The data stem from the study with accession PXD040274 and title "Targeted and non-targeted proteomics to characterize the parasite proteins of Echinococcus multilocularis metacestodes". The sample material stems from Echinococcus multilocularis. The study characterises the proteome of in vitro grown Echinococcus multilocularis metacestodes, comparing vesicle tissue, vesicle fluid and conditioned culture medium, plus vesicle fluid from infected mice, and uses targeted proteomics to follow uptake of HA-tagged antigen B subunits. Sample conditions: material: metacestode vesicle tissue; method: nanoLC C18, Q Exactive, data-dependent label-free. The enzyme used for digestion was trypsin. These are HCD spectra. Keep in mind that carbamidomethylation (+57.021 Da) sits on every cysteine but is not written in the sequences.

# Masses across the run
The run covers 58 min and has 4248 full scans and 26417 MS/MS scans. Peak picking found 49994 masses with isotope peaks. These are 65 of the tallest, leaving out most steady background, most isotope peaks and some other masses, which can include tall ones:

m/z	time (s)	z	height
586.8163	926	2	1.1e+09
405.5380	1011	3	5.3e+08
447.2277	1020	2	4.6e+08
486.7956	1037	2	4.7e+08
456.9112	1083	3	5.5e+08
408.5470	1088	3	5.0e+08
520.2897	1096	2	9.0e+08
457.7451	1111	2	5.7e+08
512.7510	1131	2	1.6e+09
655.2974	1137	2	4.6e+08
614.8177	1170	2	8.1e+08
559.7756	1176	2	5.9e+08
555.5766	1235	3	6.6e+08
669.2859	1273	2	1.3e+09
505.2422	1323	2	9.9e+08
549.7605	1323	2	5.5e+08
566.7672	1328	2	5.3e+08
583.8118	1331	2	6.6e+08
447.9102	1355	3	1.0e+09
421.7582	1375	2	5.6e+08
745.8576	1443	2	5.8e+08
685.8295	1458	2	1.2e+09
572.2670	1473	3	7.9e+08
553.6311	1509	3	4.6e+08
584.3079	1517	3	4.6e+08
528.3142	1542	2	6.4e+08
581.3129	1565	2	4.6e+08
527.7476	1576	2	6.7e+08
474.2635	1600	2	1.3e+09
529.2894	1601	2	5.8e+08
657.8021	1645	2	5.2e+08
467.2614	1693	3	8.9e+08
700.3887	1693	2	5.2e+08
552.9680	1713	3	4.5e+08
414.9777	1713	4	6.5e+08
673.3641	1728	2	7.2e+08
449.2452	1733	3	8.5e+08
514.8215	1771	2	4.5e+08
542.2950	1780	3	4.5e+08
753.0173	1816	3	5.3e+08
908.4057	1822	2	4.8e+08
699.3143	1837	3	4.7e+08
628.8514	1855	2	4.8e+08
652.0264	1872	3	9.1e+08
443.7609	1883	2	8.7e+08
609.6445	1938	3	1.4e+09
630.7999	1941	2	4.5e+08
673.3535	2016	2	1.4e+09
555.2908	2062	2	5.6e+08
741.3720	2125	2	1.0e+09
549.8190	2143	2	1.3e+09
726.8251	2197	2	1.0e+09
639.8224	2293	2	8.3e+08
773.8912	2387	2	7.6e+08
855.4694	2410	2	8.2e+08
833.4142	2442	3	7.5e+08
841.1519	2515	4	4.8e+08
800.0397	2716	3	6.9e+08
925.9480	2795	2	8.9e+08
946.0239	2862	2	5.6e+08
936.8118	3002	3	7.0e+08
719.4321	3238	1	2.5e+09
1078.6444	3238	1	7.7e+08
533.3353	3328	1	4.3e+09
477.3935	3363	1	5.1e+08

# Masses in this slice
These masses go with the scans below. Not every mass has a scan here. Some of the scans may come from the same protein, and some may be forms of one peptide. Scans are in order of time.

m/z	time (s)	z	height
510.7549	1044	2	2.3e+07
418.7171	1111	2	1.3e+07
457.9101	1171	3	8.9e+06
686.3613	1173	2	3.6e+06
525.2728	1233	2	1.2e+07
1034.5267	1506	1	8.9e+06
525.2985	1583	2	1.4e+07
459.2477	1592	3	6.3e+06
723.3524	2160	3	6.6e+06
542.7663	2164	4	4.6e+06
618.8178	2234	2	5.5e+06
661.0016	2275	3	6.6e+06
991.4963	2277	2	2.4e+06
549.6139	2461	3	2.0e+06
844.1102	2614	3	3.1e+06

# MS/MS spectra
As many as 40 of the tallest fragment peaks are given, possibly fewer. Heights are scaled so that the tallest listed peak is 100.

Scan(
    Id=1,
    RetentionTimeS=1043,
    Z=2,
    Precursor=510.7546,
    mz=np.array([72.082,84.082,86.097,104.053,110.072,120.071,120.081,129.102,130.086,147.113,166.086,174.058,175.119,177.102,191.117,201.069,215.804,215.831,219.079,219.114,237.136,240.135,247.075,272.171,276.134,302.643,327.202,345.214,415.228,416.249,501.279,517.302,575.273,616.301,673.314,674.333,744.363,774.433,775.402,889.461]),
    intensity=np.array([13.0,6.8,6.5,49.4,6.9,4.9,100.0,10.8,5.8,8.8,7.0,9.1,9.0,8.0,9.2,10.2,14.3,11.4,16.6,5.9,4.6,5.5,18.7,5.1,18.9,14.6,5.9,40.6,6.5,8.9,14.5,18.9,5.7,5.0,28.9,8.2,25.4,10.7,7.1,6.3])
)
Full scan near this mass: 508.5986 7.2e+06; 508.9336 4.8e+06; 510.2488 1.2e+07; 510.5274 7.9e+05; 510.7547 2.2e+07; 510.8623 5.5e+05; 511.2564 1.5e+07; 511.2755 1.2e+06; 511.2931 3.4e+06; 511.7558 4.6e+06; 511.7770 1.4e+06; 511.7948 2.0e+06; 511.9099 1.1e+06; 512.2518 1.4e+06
Peak labels: y(1)+ +R = 175.119, y(2)+ +P = 272.171, y(4)+ +QT = 501.279, y(5)+ +D = 616.301, y(6)+ +G = 673.314, y(7)+ +A = 744.363, b(3)+ +AGF = 276.134, imm(F) = 120.081
First choice: AGFAGDQTPR at M+1 (90%)
Protein: Beta centractin (EmuJ_000994000, A0A068YIV9)

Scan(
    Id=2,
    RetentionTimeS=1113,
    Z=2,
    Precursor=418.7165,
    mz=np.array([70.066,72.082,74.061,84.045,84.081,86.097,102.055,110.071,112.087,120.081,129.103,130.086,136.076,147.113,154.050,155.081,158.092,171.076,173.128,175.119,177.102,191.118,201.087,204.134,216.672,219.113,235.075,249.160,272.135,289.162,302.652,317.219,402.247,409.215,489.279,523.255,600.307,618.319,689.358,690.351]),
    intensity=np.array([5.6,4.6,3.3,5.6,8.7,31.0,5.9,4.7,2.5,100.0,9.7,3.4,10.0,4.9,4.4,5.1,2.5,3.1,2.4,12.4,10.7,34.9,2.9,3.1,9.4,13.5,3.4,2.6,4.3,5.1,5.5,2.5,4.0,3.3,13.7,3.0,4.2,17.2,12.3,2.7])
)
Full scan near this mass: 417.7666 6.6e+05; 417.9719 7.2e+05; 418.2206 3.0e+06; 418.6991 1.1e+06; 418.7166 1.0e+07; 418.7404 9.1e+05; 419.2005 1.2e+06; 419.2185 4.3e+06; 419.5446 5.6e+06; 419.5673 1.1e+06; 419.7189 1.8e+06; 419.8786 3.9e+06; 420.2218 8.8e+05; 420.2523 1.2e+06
Peak labels: y(1)+ +R = 175.119, y(2)+ +N = 289.162, y(3)+ +L = 402.247, y(4)+ +S = 489.279, y(5)+ +E = 618.319, y(6)+ +A = 689.358, b(2)+ +FA = 219.113, y(1)-NH3+ = 158.092, y(2)-NH3+ = 272.135, y(5)-H2O+ = 600.307, a(2)+ = 191.118, internal-AE = 201.087, imm(E-H2O) = 84.045, imm(L/I) = 86.097, imm(E) = 102.055, imm(R-NH3) = 112.087, imm(F) = 120.081
First choice: FAESLNR (99%)
Protein: Eukaryotic translation initiation factor 3 subunit L (EmuJ_001123900, A0A068YJM6)

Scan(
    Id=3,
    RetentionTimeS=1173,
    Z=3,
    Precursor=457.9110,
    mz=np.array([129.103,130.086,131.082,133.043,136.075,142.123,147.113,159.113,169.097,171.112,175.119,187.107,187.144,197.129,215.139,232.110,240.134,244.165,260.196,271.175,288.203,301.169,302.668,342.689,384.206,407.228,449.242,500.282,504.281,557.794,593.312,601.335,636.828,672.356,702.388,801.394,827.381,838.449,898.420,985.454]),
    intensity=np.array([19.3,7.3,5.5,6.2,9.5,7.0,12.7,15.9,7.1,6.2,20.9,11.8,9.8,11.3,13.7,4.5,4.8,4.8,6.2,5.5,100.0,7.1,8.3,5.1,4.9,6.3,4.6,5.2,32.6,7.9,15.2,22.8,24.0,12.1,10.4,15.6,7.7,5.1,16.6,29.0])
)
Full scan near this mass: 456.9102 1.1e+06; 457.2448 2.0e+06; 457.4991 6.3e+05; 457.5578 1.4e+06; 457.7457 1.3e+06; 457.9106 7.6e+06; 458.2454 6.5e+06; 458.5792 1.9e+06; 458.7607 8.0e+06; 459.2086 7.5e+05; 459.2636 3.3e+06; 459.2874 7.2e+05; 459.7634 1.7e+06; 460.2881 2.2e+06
Peak labels: y(1)+ +R = 175.119, y(2)+ +L = 288.203, y(4)+ +PD = 500.282, y(9)++ = 557.794, y(10)++ +A = 593.312, y(11)++ +S = 636.828, b(2)+ +VS = 187.107, y(2)-NH3+ = 271.175, y(7)-NH3+ = 838.449, b(2)-H2O+ = 169.097, b(3)-H2O+ = 240.134, a(2)+ = 159.113, internal-VA = 171.112, imm(C(cam)) = 133.043
First choice: VSACVAQRPDLR (99%)
Protein: Eukaryotic translation initiation factor 3 subunit L (EmuJ_001123900, A0A068YJM6)
Apparently also in the isolation window: LTTPPPYK, 2+, precursor 458.76. Ions: y(1)+ = 147.113, b(2)+ = 215.139, y(3)+ = 407.228, y(4)+ = 504.281, y(5)+ = 601.335, y(6)+ = 702.388

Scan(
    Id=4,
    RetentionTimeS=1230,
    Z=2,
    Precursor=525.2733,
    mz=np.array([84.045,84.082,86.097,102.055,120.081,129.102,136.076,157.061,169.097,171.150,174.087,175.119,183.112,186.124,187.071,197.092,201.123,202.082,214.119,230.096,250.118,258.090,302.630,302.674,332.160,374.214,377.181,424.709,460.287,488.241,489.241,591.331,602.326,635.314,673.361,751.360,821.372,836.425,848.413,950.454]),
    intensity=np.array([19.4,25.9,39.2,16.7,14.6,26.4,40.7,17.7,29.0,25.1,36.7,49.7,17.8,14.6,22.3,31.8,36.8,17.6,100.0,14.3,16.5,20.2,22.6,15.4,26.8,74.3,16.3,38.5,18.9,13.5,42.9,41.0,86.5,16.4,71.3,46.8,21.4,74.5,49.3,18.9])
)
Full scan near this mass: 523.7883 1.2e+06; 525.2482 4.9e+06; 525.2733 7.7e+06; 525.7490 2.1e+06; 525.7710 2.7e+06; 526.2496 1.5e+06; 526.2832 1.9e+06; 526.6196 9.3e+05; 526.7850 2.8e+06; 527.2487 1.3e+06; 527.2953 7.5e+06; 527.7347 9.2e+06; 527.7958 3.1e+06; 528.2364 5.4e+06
Peak labels: y(1)+ +R = 175.119, y(3)+ +AQ = 374.214, y(4)+ +D = 489.241, y(5)+ +L = 602.326, y(6)+ +A = 673.361, y(7)+ +Y = 836.425, b(2)+ +VN = 214.119, b(3)+ +Y = 377.181, b(2)-NH3+ = 197.092, a(2)+ = 186.124, internal-DA = 187.071, imm(Q-NH3) = 84.045, imm(L/I) = 86.097, imm(Y) = 136.076
First choice: VNYALDAQR (99%)
Protein: Eukaryotic translation initiation factor 3 subunit L (EmuJ_001123900, A0A068YJM6)

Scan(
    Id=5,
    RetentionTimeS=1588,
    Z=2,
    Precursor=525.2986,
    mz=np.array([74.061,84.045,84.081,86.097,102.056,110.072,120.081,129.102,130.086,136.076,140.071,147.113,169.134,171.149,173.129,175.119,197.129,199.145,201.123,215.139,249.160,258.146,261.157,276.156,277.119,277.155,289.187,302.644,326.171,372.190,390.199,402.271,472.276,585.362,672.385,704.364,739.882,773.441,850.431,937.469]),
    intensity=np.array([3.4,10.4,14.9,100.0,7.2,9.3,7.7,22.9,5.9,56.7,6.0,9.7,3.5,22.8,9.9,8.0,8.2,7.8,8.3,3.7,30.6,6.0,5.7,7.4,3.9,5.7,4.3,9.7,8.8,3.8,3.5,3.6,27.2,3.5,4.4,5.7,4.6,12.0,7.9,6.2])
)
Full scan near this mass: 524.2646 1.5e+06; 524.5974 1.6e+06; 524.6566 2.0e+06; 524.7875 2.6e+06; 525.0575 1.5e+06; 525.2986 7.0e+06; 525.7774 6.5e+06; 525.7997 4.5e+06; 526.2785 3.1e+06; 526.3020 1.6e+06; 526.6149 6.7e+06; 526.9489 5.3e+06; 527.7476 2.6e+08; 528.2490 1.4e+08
Peak labels: y(1)+ +K = 147.113, y(2)+ +E = 276.156, y(4)+ +PV = 472.276, y(5)+ +L = 585.362, y(7)+ +TS = 773.441, b(2)+ +LY = 277.155, y(1)-H2O+ = 129.102, y(1)-NH3+ = 130.086, y(2)-H2O+ = 258.146, a(2)+ = 249.160, internal-PV-CO = 169.134, internal-PV = 197.129, internal-PVE = 326.171, imm(T) = 74.061, imm(E-H2O) = 84.045, imm(K-NH3) = 84.081, imm(L/I) = 86.097, imm(E) = 102.056, imm(Y) = 136.076
First choice: LYTSLPVEK (99%)
Protein: Eukaryotic translation initiation factor 3 subunit L (EmuJ_001123900, A0A068YJM6)
Apparently also in the isolation window: ISDGFELAAK, 2+, precursor 525.78. Ions: b(2)+ = 201.123, y(3)+ = 289.187, y(4)+ = 402.271, y(8)+ = 850.431, y(9)+ = 937.469

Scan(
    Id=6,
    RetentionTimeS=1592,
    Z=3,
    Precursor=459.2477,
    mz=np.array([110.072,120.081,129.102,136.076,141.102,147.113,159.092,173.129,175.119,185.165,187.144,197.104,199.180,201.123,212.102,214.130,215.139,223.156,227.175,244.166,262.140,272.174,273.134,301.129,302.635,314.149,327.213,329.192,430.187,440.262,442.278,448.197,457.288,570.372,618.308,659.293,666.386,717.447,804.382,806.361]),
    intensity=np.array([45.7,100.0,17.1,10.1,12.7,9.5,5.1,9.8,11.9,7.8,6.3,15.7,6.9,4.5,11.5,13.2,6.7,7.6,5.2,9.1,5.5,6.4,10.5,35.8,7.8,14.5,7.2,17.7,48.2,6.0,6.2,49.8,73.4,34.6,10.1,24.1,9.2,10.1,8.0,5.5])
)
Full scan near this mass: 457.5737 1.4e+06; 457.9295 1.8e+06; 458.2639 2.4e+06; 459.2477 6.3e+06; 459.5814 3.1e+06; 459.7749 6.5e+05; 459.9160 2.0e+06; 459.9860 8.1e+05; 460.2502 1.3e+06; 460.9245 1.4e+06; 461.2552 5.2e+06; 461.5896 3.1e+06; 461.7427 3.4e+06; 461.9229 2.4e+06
Peak labels: y(1)+ +K = 147.113, y(2)+ +P = 244.166, y(4)+ +GR = 457.288, y(5)+ +I = 570.372, b(2)+ +HY = 301.129, b(3)+ +F = 448.197, b(5)+ +PN = 659.293, b(6)+ +F = 806.361, y(1)-H2O+ = 129.102, y(4)-NH3+ = 440.262, b(3)-H2O+ = 430.187, a(2)+ = 273.134, internal-PN = 212.102, internal-GR = 214.130, internal-IGR = 327.213, imm(H) = 110.072, imm(F) = 120.081, imm(Y) = 136.076
First choice: HYFPNFIGRPK (99%)
Protein: Beta centractin (EmuJ_000994000, A0A068YIV9)

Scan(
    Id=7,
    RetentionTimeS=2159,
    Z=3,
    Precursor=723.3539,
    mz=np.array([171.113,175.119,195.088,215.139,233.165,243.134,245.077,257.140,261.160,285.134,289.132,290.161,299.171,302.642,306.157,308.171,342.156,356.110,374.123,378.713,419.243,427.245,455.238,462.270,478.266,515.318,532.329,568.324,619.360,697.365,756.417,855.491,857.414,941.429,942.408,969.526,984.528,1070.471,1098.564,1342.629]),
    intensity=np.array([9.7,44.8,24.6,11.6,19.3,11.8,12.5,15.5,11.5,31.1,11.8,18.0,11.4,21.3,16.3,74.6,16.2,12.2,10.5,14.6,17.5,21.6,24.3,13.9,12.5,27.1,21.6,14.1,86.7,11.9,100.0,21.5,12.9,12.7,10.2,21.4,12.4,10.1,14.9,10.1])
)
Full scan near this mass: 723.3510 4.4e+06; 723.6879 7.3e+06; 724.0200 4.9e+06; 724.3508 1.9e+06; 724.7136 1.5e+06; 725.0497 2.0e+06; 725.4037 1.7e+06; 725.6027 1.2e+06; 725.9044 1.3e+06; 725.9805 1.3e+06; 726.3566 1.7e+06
Peak labels: y(1)+ +R = 175.119, y(2)+ +M = 306.157, y(3)+ +L = 419.243, y(4)+ +L = 532.329, y(5)+ +S = 619.360, y(6)+ +H = 756.417, y(6)++ = 378.713, y(7)+ +V = 855.491, y(8)+ +N = 969.526, y(9)+ +E = 1098.564, y(11)+ +DE = 1342.629, y(14)++ +LEE = 857.414, b(2)+ +LG = 171.113, b(3)+ +H = 308.171, b(4)+ +F = 455.238, b(5)+ +L = 568.324, b(6)+ +E = 697.365, b(8)+ +ED = 941.429, b(9)+ +E = 1070.471, y(2)-NH3+ = 289.132, b(3)-H2O+ = 290.161, a(4)+ = 427.245, internal-GH = 195.088, internal-LE-CO = 215.139, internal-FL-CO = 233.165, internal-LE = 243.134, internal-ED = 245.077, internal-HF-CO = 257.140, internal-FL = 261.160, internal-HF = 285.134, internal-GHF = 342.156
First choice: LGHFLEEDEENVHSLLMR (99%)
Protein: Eukaryotic translation initiation factor 3 subunit L (EmuJ_001123900, A0A068YJM6)

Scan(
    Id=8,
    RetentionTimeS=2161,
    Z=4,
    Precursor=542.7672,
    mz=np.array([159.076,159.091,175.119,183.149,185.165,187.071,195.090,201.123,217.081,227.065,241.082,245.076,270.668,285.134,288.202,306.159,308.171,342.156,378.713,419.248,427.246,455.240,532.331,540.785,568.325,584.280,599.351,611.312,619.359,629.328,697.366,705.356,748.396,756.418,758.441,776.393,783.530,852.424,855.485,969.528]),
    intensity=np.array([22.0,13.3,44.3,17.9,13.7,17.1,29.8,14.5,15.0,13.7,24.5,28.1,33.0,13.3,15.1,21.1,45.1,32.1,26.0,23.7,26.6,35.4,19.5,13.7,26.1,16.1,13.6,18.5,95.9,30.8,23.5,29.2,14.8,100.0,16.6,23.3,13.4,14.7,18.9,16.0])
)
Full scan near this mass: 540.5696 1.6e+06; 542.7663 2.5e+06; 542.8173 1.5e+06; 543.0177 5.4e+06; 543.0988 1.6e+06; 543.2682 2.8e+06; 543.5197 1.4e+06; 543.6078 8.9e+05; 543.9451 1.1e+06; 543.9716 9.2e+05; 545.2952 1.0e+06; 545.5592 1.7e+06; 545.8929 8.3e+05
Same neutral mass as scan 7, at another charge and at about the same time. The peaks in common include that scan's y(2)+, y(3)+, y(4)+, y(5)+, y(6)+, y(6)++, y(7)+ and y(8)+.
Peak labels: y(1)+ +R = 175.119, y(2)+ +M = 306.159, y(3)+ +L = 419.248, y(4)+ +L = 532.331, y(5)+ +S = 619.359, y(6)+ +H = 756.418, y(6)++ = 378.713, y(7)+ +V = 855.485, y(8)+ +N = 969.528, b(3)+ +LGH = 308.171, b(4)+ +F = 455.240, b(5)+ +L = 568.325, b(6)+ +E = 697.366, y(9)-H2O++ = 540.785, a(4)+ = 427.246, internal-GH = 195.090, internal-SL = 201.123, internal-ED-CO = 217.081, internal-ED-H2O = 227.065, internal-ED = 245.076, internal-HF = 285.134, internal-GHF = 342.156
First choice: LGHFLEEDEENVHSLLMR (99%)
Protein: Eukaryotic translation initiation factor 3 subunit L (EmuJ_001123900, A0A068YJM6)
Apparently also in the isolation window: RLEETFFSGEWVK, 3+, precursor 543.27. Ions: b(5)+ = 629.328, y(6)+ = 705.356, b(6)+ = 776.393, y(7)+ = 852.424

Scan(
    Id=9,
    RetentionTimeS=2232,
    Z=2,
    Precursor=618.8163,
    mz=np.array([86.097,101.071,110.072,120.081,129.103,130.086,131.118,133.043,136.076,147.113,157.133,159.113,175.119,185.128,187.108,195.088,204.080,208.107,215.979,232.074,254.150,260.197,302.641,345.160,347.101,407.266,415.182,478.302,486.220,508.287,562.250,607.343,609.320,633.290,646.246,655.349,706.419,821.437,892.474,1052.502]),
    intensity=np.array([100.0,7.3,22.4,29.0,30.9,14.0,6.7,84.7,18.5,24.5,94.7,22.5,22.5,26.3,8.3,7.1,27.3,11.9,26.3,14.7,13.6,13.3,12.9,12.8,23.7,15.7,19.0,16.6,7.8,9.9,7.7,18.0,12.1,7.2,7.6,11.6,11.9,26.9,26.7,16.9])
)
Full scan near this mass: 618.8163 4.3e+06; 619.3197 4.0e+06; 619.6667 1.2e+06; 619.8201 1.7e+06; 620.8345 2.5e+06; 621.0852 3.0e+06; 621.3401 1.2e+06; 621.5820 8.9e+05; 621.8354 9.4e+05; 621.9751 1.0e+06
Peak labels: y(1)+ +K = 147.113, y(2)+ +I = 260.197, y(3)+ +F = 407.266, y(4)+ +A = 478.302, y(5)+ +E = 607.343, y(6)+ +V = 706.419, y(7)+ +D = 821.437, y(8)+ +A = 892.474, y(9)+ +C = 1052.502, b(2)+ +AL = 185.128, b(3)+ +C = 345.160, y(1)-H2O+ = 129.103, y(1)-NH3+ = 130.086, a(2)+ = 157.133, internal-CA-CO = 204.080, internal-CA = 232.074, internal-CAD = 347.101, internal-ADVE = 415.182, imm(L/I) = 86.097, imm(F) = 120.081, imm(C(cam)) = 133.043
First choice: ALCADVEAFIK (99%)
Protein: Eukaryotic translation initiation factor 3 subunit L (EmuJ_001123900, A0A068YJM6)

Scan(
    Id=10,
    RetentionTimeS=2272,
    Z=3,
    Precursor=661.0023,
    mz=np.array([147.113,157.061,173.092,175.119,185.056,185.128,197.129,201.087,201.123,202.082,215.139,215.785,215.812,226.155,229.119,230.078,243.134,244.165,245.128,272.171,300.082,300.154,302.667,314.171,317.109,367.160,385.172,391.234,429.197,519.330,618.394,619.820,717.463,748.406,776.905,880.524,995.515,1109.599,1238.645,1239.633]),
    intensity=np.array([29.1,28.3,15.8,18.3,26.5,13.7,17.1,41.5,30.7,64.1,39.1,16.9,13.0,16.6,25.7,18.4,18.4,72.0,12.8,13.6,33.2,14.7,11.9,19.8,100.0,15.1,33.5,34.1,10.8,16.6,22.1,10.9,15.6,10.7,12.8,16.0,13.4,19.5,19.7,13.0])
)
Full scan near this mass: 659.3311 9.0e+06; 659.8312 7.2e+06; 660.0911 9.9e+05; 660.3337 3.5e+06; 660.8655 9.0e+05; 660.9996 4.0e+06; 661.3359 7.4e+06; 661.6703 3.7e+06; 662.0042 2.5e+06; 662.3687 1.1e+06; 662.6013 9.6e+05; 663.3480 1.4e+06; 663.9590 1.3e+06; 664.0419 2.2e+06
Peak labels: y(1)+ +K = 147.113, y(2)+ +P = 244.165, y(3)+ +F = 391.234, y(4)+ +K = 519.330, y(5)+ +V = 618.394, y(6)+ +V = 717.463, y(7)+ +Y = 880.524, y(9)+ +ND = 1109.599, y(10)+ +E = 1238.645, y(10)++ = 619.820, b(2)+ +SN = 202.082, b(3)+ +D = 317.109, y(2)-H2O+ = 226.155, b(2)-NH3+ = 185.056, b(3)-NH3+ = 300.082, internal-AE-CO = 173.092, internal-LA = 185.128, internal-AE = 201.087, internal-DL-CO = 201.123, internal-EI-CO = 215.139, internal-DL = 229.119, internal-ND = 230.078, internal-EI = 243.134, internal-FP = 245.128, internal-DLA = 300.154, internal-LAE = 314.171, internal-DLAE = 429.197
First choice: SNDLAEIENDYVVKFPK (99%)
Protein: Eukaryotic translation initiation factor 3 subunit L (EmuJ_001123900, A0A068YJM6)

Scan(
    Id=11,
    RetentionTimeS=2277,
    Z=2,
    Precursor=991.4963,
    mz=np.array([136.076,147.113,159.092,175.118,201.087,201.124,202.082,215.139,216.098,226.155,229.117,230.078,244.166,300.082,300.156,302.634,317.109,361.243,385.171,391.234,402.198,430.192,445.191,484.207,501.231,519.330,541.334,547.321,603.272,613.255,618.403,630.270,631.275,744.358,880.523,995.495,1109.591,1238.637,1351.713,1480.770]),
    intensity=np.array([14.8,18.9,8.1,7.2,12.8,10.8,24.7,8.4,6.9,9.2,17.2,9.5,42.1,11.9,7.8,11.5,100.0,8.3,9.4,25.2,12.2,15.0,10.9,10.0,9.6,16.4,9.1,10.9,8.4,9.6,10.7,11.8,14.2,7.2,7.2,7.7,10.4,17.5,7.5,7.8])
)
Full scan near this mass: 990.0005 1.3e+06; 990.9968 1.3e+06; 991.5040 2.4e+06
Peak labels: y(1)+ +K = 147.113, y(2)+ +P = 244.166, y(3)+ +F = 391.234, y(4)+ +K = 519.330, y(5)+ +V = 618.403, y(7)+ +YV = 880.523, y(9)+ +ND = 1109.591, y(10)+ +E = 1238.637, y(11)+ +I = 1351.713, y(12)+ +E = 1480.770, b(2)+ +SN = 202.082, b(3)+ +D = 317.109, b(4)+ +L = 430.192, b(5)+ +A = 501.231, b(6)+ +E = 630.270, y(2)-H2O+ = 226.155, b(3)-NH3+ = 300.082, b(5)-NH3+ = 484.207, b(6)-NH3+ = 613.255, a(4)+ = 402.198, internal-AE = 201.087, internal-DL-CO = 201.124, internal-DL = 229.117, internal-ND = 230.078, internal-DLA = 300.156, imm(Y) = 136.076, b(6)+ iso1 = 631.275
First choice: SNDLAEIENDYVVKFPK at M+1 (99%)
Protein: Eukaryotic translation initiation factor 3 subunit L (EmuJ_001123900, A0A068YJM6)

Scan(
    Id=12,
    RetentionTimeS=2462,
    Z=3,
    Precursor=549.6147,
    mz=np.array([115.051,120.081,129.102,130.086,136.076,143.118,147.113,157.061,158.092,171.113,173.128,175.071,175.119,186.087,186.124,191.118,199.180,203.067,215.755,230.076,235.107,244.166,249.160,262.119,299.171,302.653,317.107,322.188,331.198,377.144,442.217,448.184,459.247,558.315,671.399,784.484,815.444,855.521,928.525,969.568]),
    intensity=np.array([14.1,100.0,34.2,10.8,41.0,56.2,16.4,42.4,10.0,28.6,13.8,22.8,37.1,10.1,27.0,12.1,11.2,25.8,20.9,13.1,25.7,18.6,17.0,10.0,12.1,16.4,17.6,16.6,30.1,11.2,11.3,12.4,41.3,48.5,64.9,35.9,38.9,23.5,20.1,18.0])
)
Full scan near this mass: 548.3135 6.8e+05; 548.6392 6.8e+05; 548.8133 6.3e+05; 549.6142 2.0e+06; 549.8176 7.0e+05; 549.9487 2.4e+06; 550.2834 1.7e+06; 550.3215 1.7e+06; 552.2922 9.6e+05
Peak labels: y(1)+ +R = 175.119, y(2)+ +F = 322.188, y(3)+ +H = 459.247, y(4)+ +V = 558.315, y(5)+ +L = 671.399, y(6)+ +L = 784.484, y(7)+ +A = 855.521, y(8)+ +N = 969.568, b(2)+ +SD = 203.067, b(3)+ +N = 317.107, y(1)-NH3+ = 158.092, y(3)-NH3+ = 442.217, a(2)+ = 175.071, internal-NA = 186.087, internal-DN = 230.076, internal-FN = 262.119, internal-NAL = 299.171, internal-DFN = 377.144, internal-DFNA = 448.184, imm(F) = 120.081
First choice: SDNVDFNALLVHFR (99%)
Protein: Protein VAC14 homolog (A0A068YA39)

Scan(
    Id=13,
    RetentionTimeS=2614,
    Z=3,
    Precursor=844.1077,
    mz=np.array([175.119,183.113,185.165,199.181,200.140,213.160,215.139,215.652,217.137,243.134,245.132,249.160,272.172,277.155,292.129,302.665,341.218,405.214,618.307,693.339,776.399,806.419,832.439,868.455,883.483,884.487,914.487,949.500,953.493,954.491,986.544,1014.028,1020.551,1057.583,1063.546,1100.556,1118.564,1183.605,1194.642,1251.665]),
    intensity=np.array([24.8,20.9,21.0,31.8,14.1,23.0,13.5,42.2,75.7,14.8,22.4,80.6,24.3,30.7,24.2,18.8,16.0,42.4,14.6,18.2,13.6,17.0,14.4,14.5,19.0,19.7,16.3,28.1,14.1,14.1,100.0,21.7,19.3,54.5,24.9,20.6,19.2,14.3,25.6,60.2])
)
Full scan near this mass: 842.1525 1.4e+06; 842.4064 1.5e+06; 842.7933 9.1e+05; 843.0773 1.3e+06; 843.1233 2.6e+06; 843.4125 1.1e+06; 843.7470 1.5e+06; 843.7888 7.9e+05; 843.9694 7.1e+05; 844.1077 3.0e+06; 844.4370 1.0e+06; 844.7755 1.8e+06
Peak labels: y(1)+ +R = 175.119, y(9)+ = 986.544, y(10)+ +A = 1057.583, y(11)+ +H = 1194.642, y(12)+ +G = 1251.665, y(18)++ = 949.500, y(19)++ +E = 1014.028, y(22)+++ +YQV = 806.419, b(2)+ +LY = 277.155, b(3)+ +Q = 405.214, a(2)+ = 249.160, internal-IV-CO = 185.165, internal-IV = 213.160, internal-IE-CO = 215.139, internal-IE = 243.134, internal-YQ = 292.129, internal-GIVA = 341.218
First choice: LYQVEYAIEAVGHAPTCLGIVAR (90%)
Protein: Proteasome subunit alpha type (EmuJ_000864950, A0A068YCM8)

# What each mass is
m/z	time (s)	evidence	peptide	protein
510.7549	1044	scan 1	AGFAGDQTPR at M+1	Beta centractin (A0A068YIV9)
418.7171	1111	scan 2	FAESLNR	Eukaryotic translation initiation factor 3 subunit L (A0A068YJM6)
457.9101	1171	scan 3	VSACVAQRPDLR	Eukaryotic translation initiation factor 3 subunit L (A0A068YJM6)
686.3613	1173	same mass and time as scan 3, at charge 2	VSACVAQRPDLR	Eukaryotic translation initiation factor 3 subunit L (A0A068YJM6)
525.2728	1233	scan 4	VNYALDAQR	Eukaryotic translation initiation factor 3 subunit L (A0A068YJM6)
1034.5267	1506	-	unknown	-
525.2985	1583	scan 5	LYTSLPVEK	Eukaryotic translation initiation factor 3 subunit L (A0A068YJM6)
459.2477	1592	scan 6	HYFPNFIGRPK	Beta centractin (A0A068YIV9)
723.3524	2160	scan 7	LGHFLEEDEENVHSLLMR	Eukaryotic translation initiation factor 3 subunit L (A0A068YJM6)
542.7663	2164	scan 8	LGHFLEEDEENVHSLLMR	Eukaryotic translation initiation factor 3 subunit L (A0A068YJM6)
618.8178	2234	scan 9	ALCADVEAFIK	Eukaryotic translation initiation factor 3 subunit L (A0A068YJM6)
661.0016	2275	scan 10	SNDLAEIENDYVVKFPK	Eukaryotic translation initiation factor 3 subunit L (A0A068YJM6)
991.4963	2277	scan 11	SNDLAEIENDYVVKFPK at M+1	Eukaryotic translation initiation factor 3 subunit L (A0A068YJM6)
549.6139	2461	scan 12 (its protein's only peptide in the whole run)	SDNVDFNALLVHFR	Protein VAC14 homolog (A0A068YA39) (rests on one peptide)
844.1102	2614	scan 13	LYQVEYAIEAVGHAPTCLGIVAR	Proteasome subunit alpha type (A0A068YCM8)

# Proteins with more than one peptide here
- Scans 1 and 6: 2 peptides of Beta centractin (EmuJ_000994000, A0A068YIV9). These scans cover residues 21-41 of its 395 residues.
- Scans 2, 3, 4, 5, 7, 8, 9, 10 and 11: 7 peptides of Eukaryotic translation initiation factor 3 subunit L (EmuJ_001123900, A0A068YJM6). These scans cover residues 25-35, 43-59, 303-314, 351-357, 388-396 and 422-448 of its 528 residues.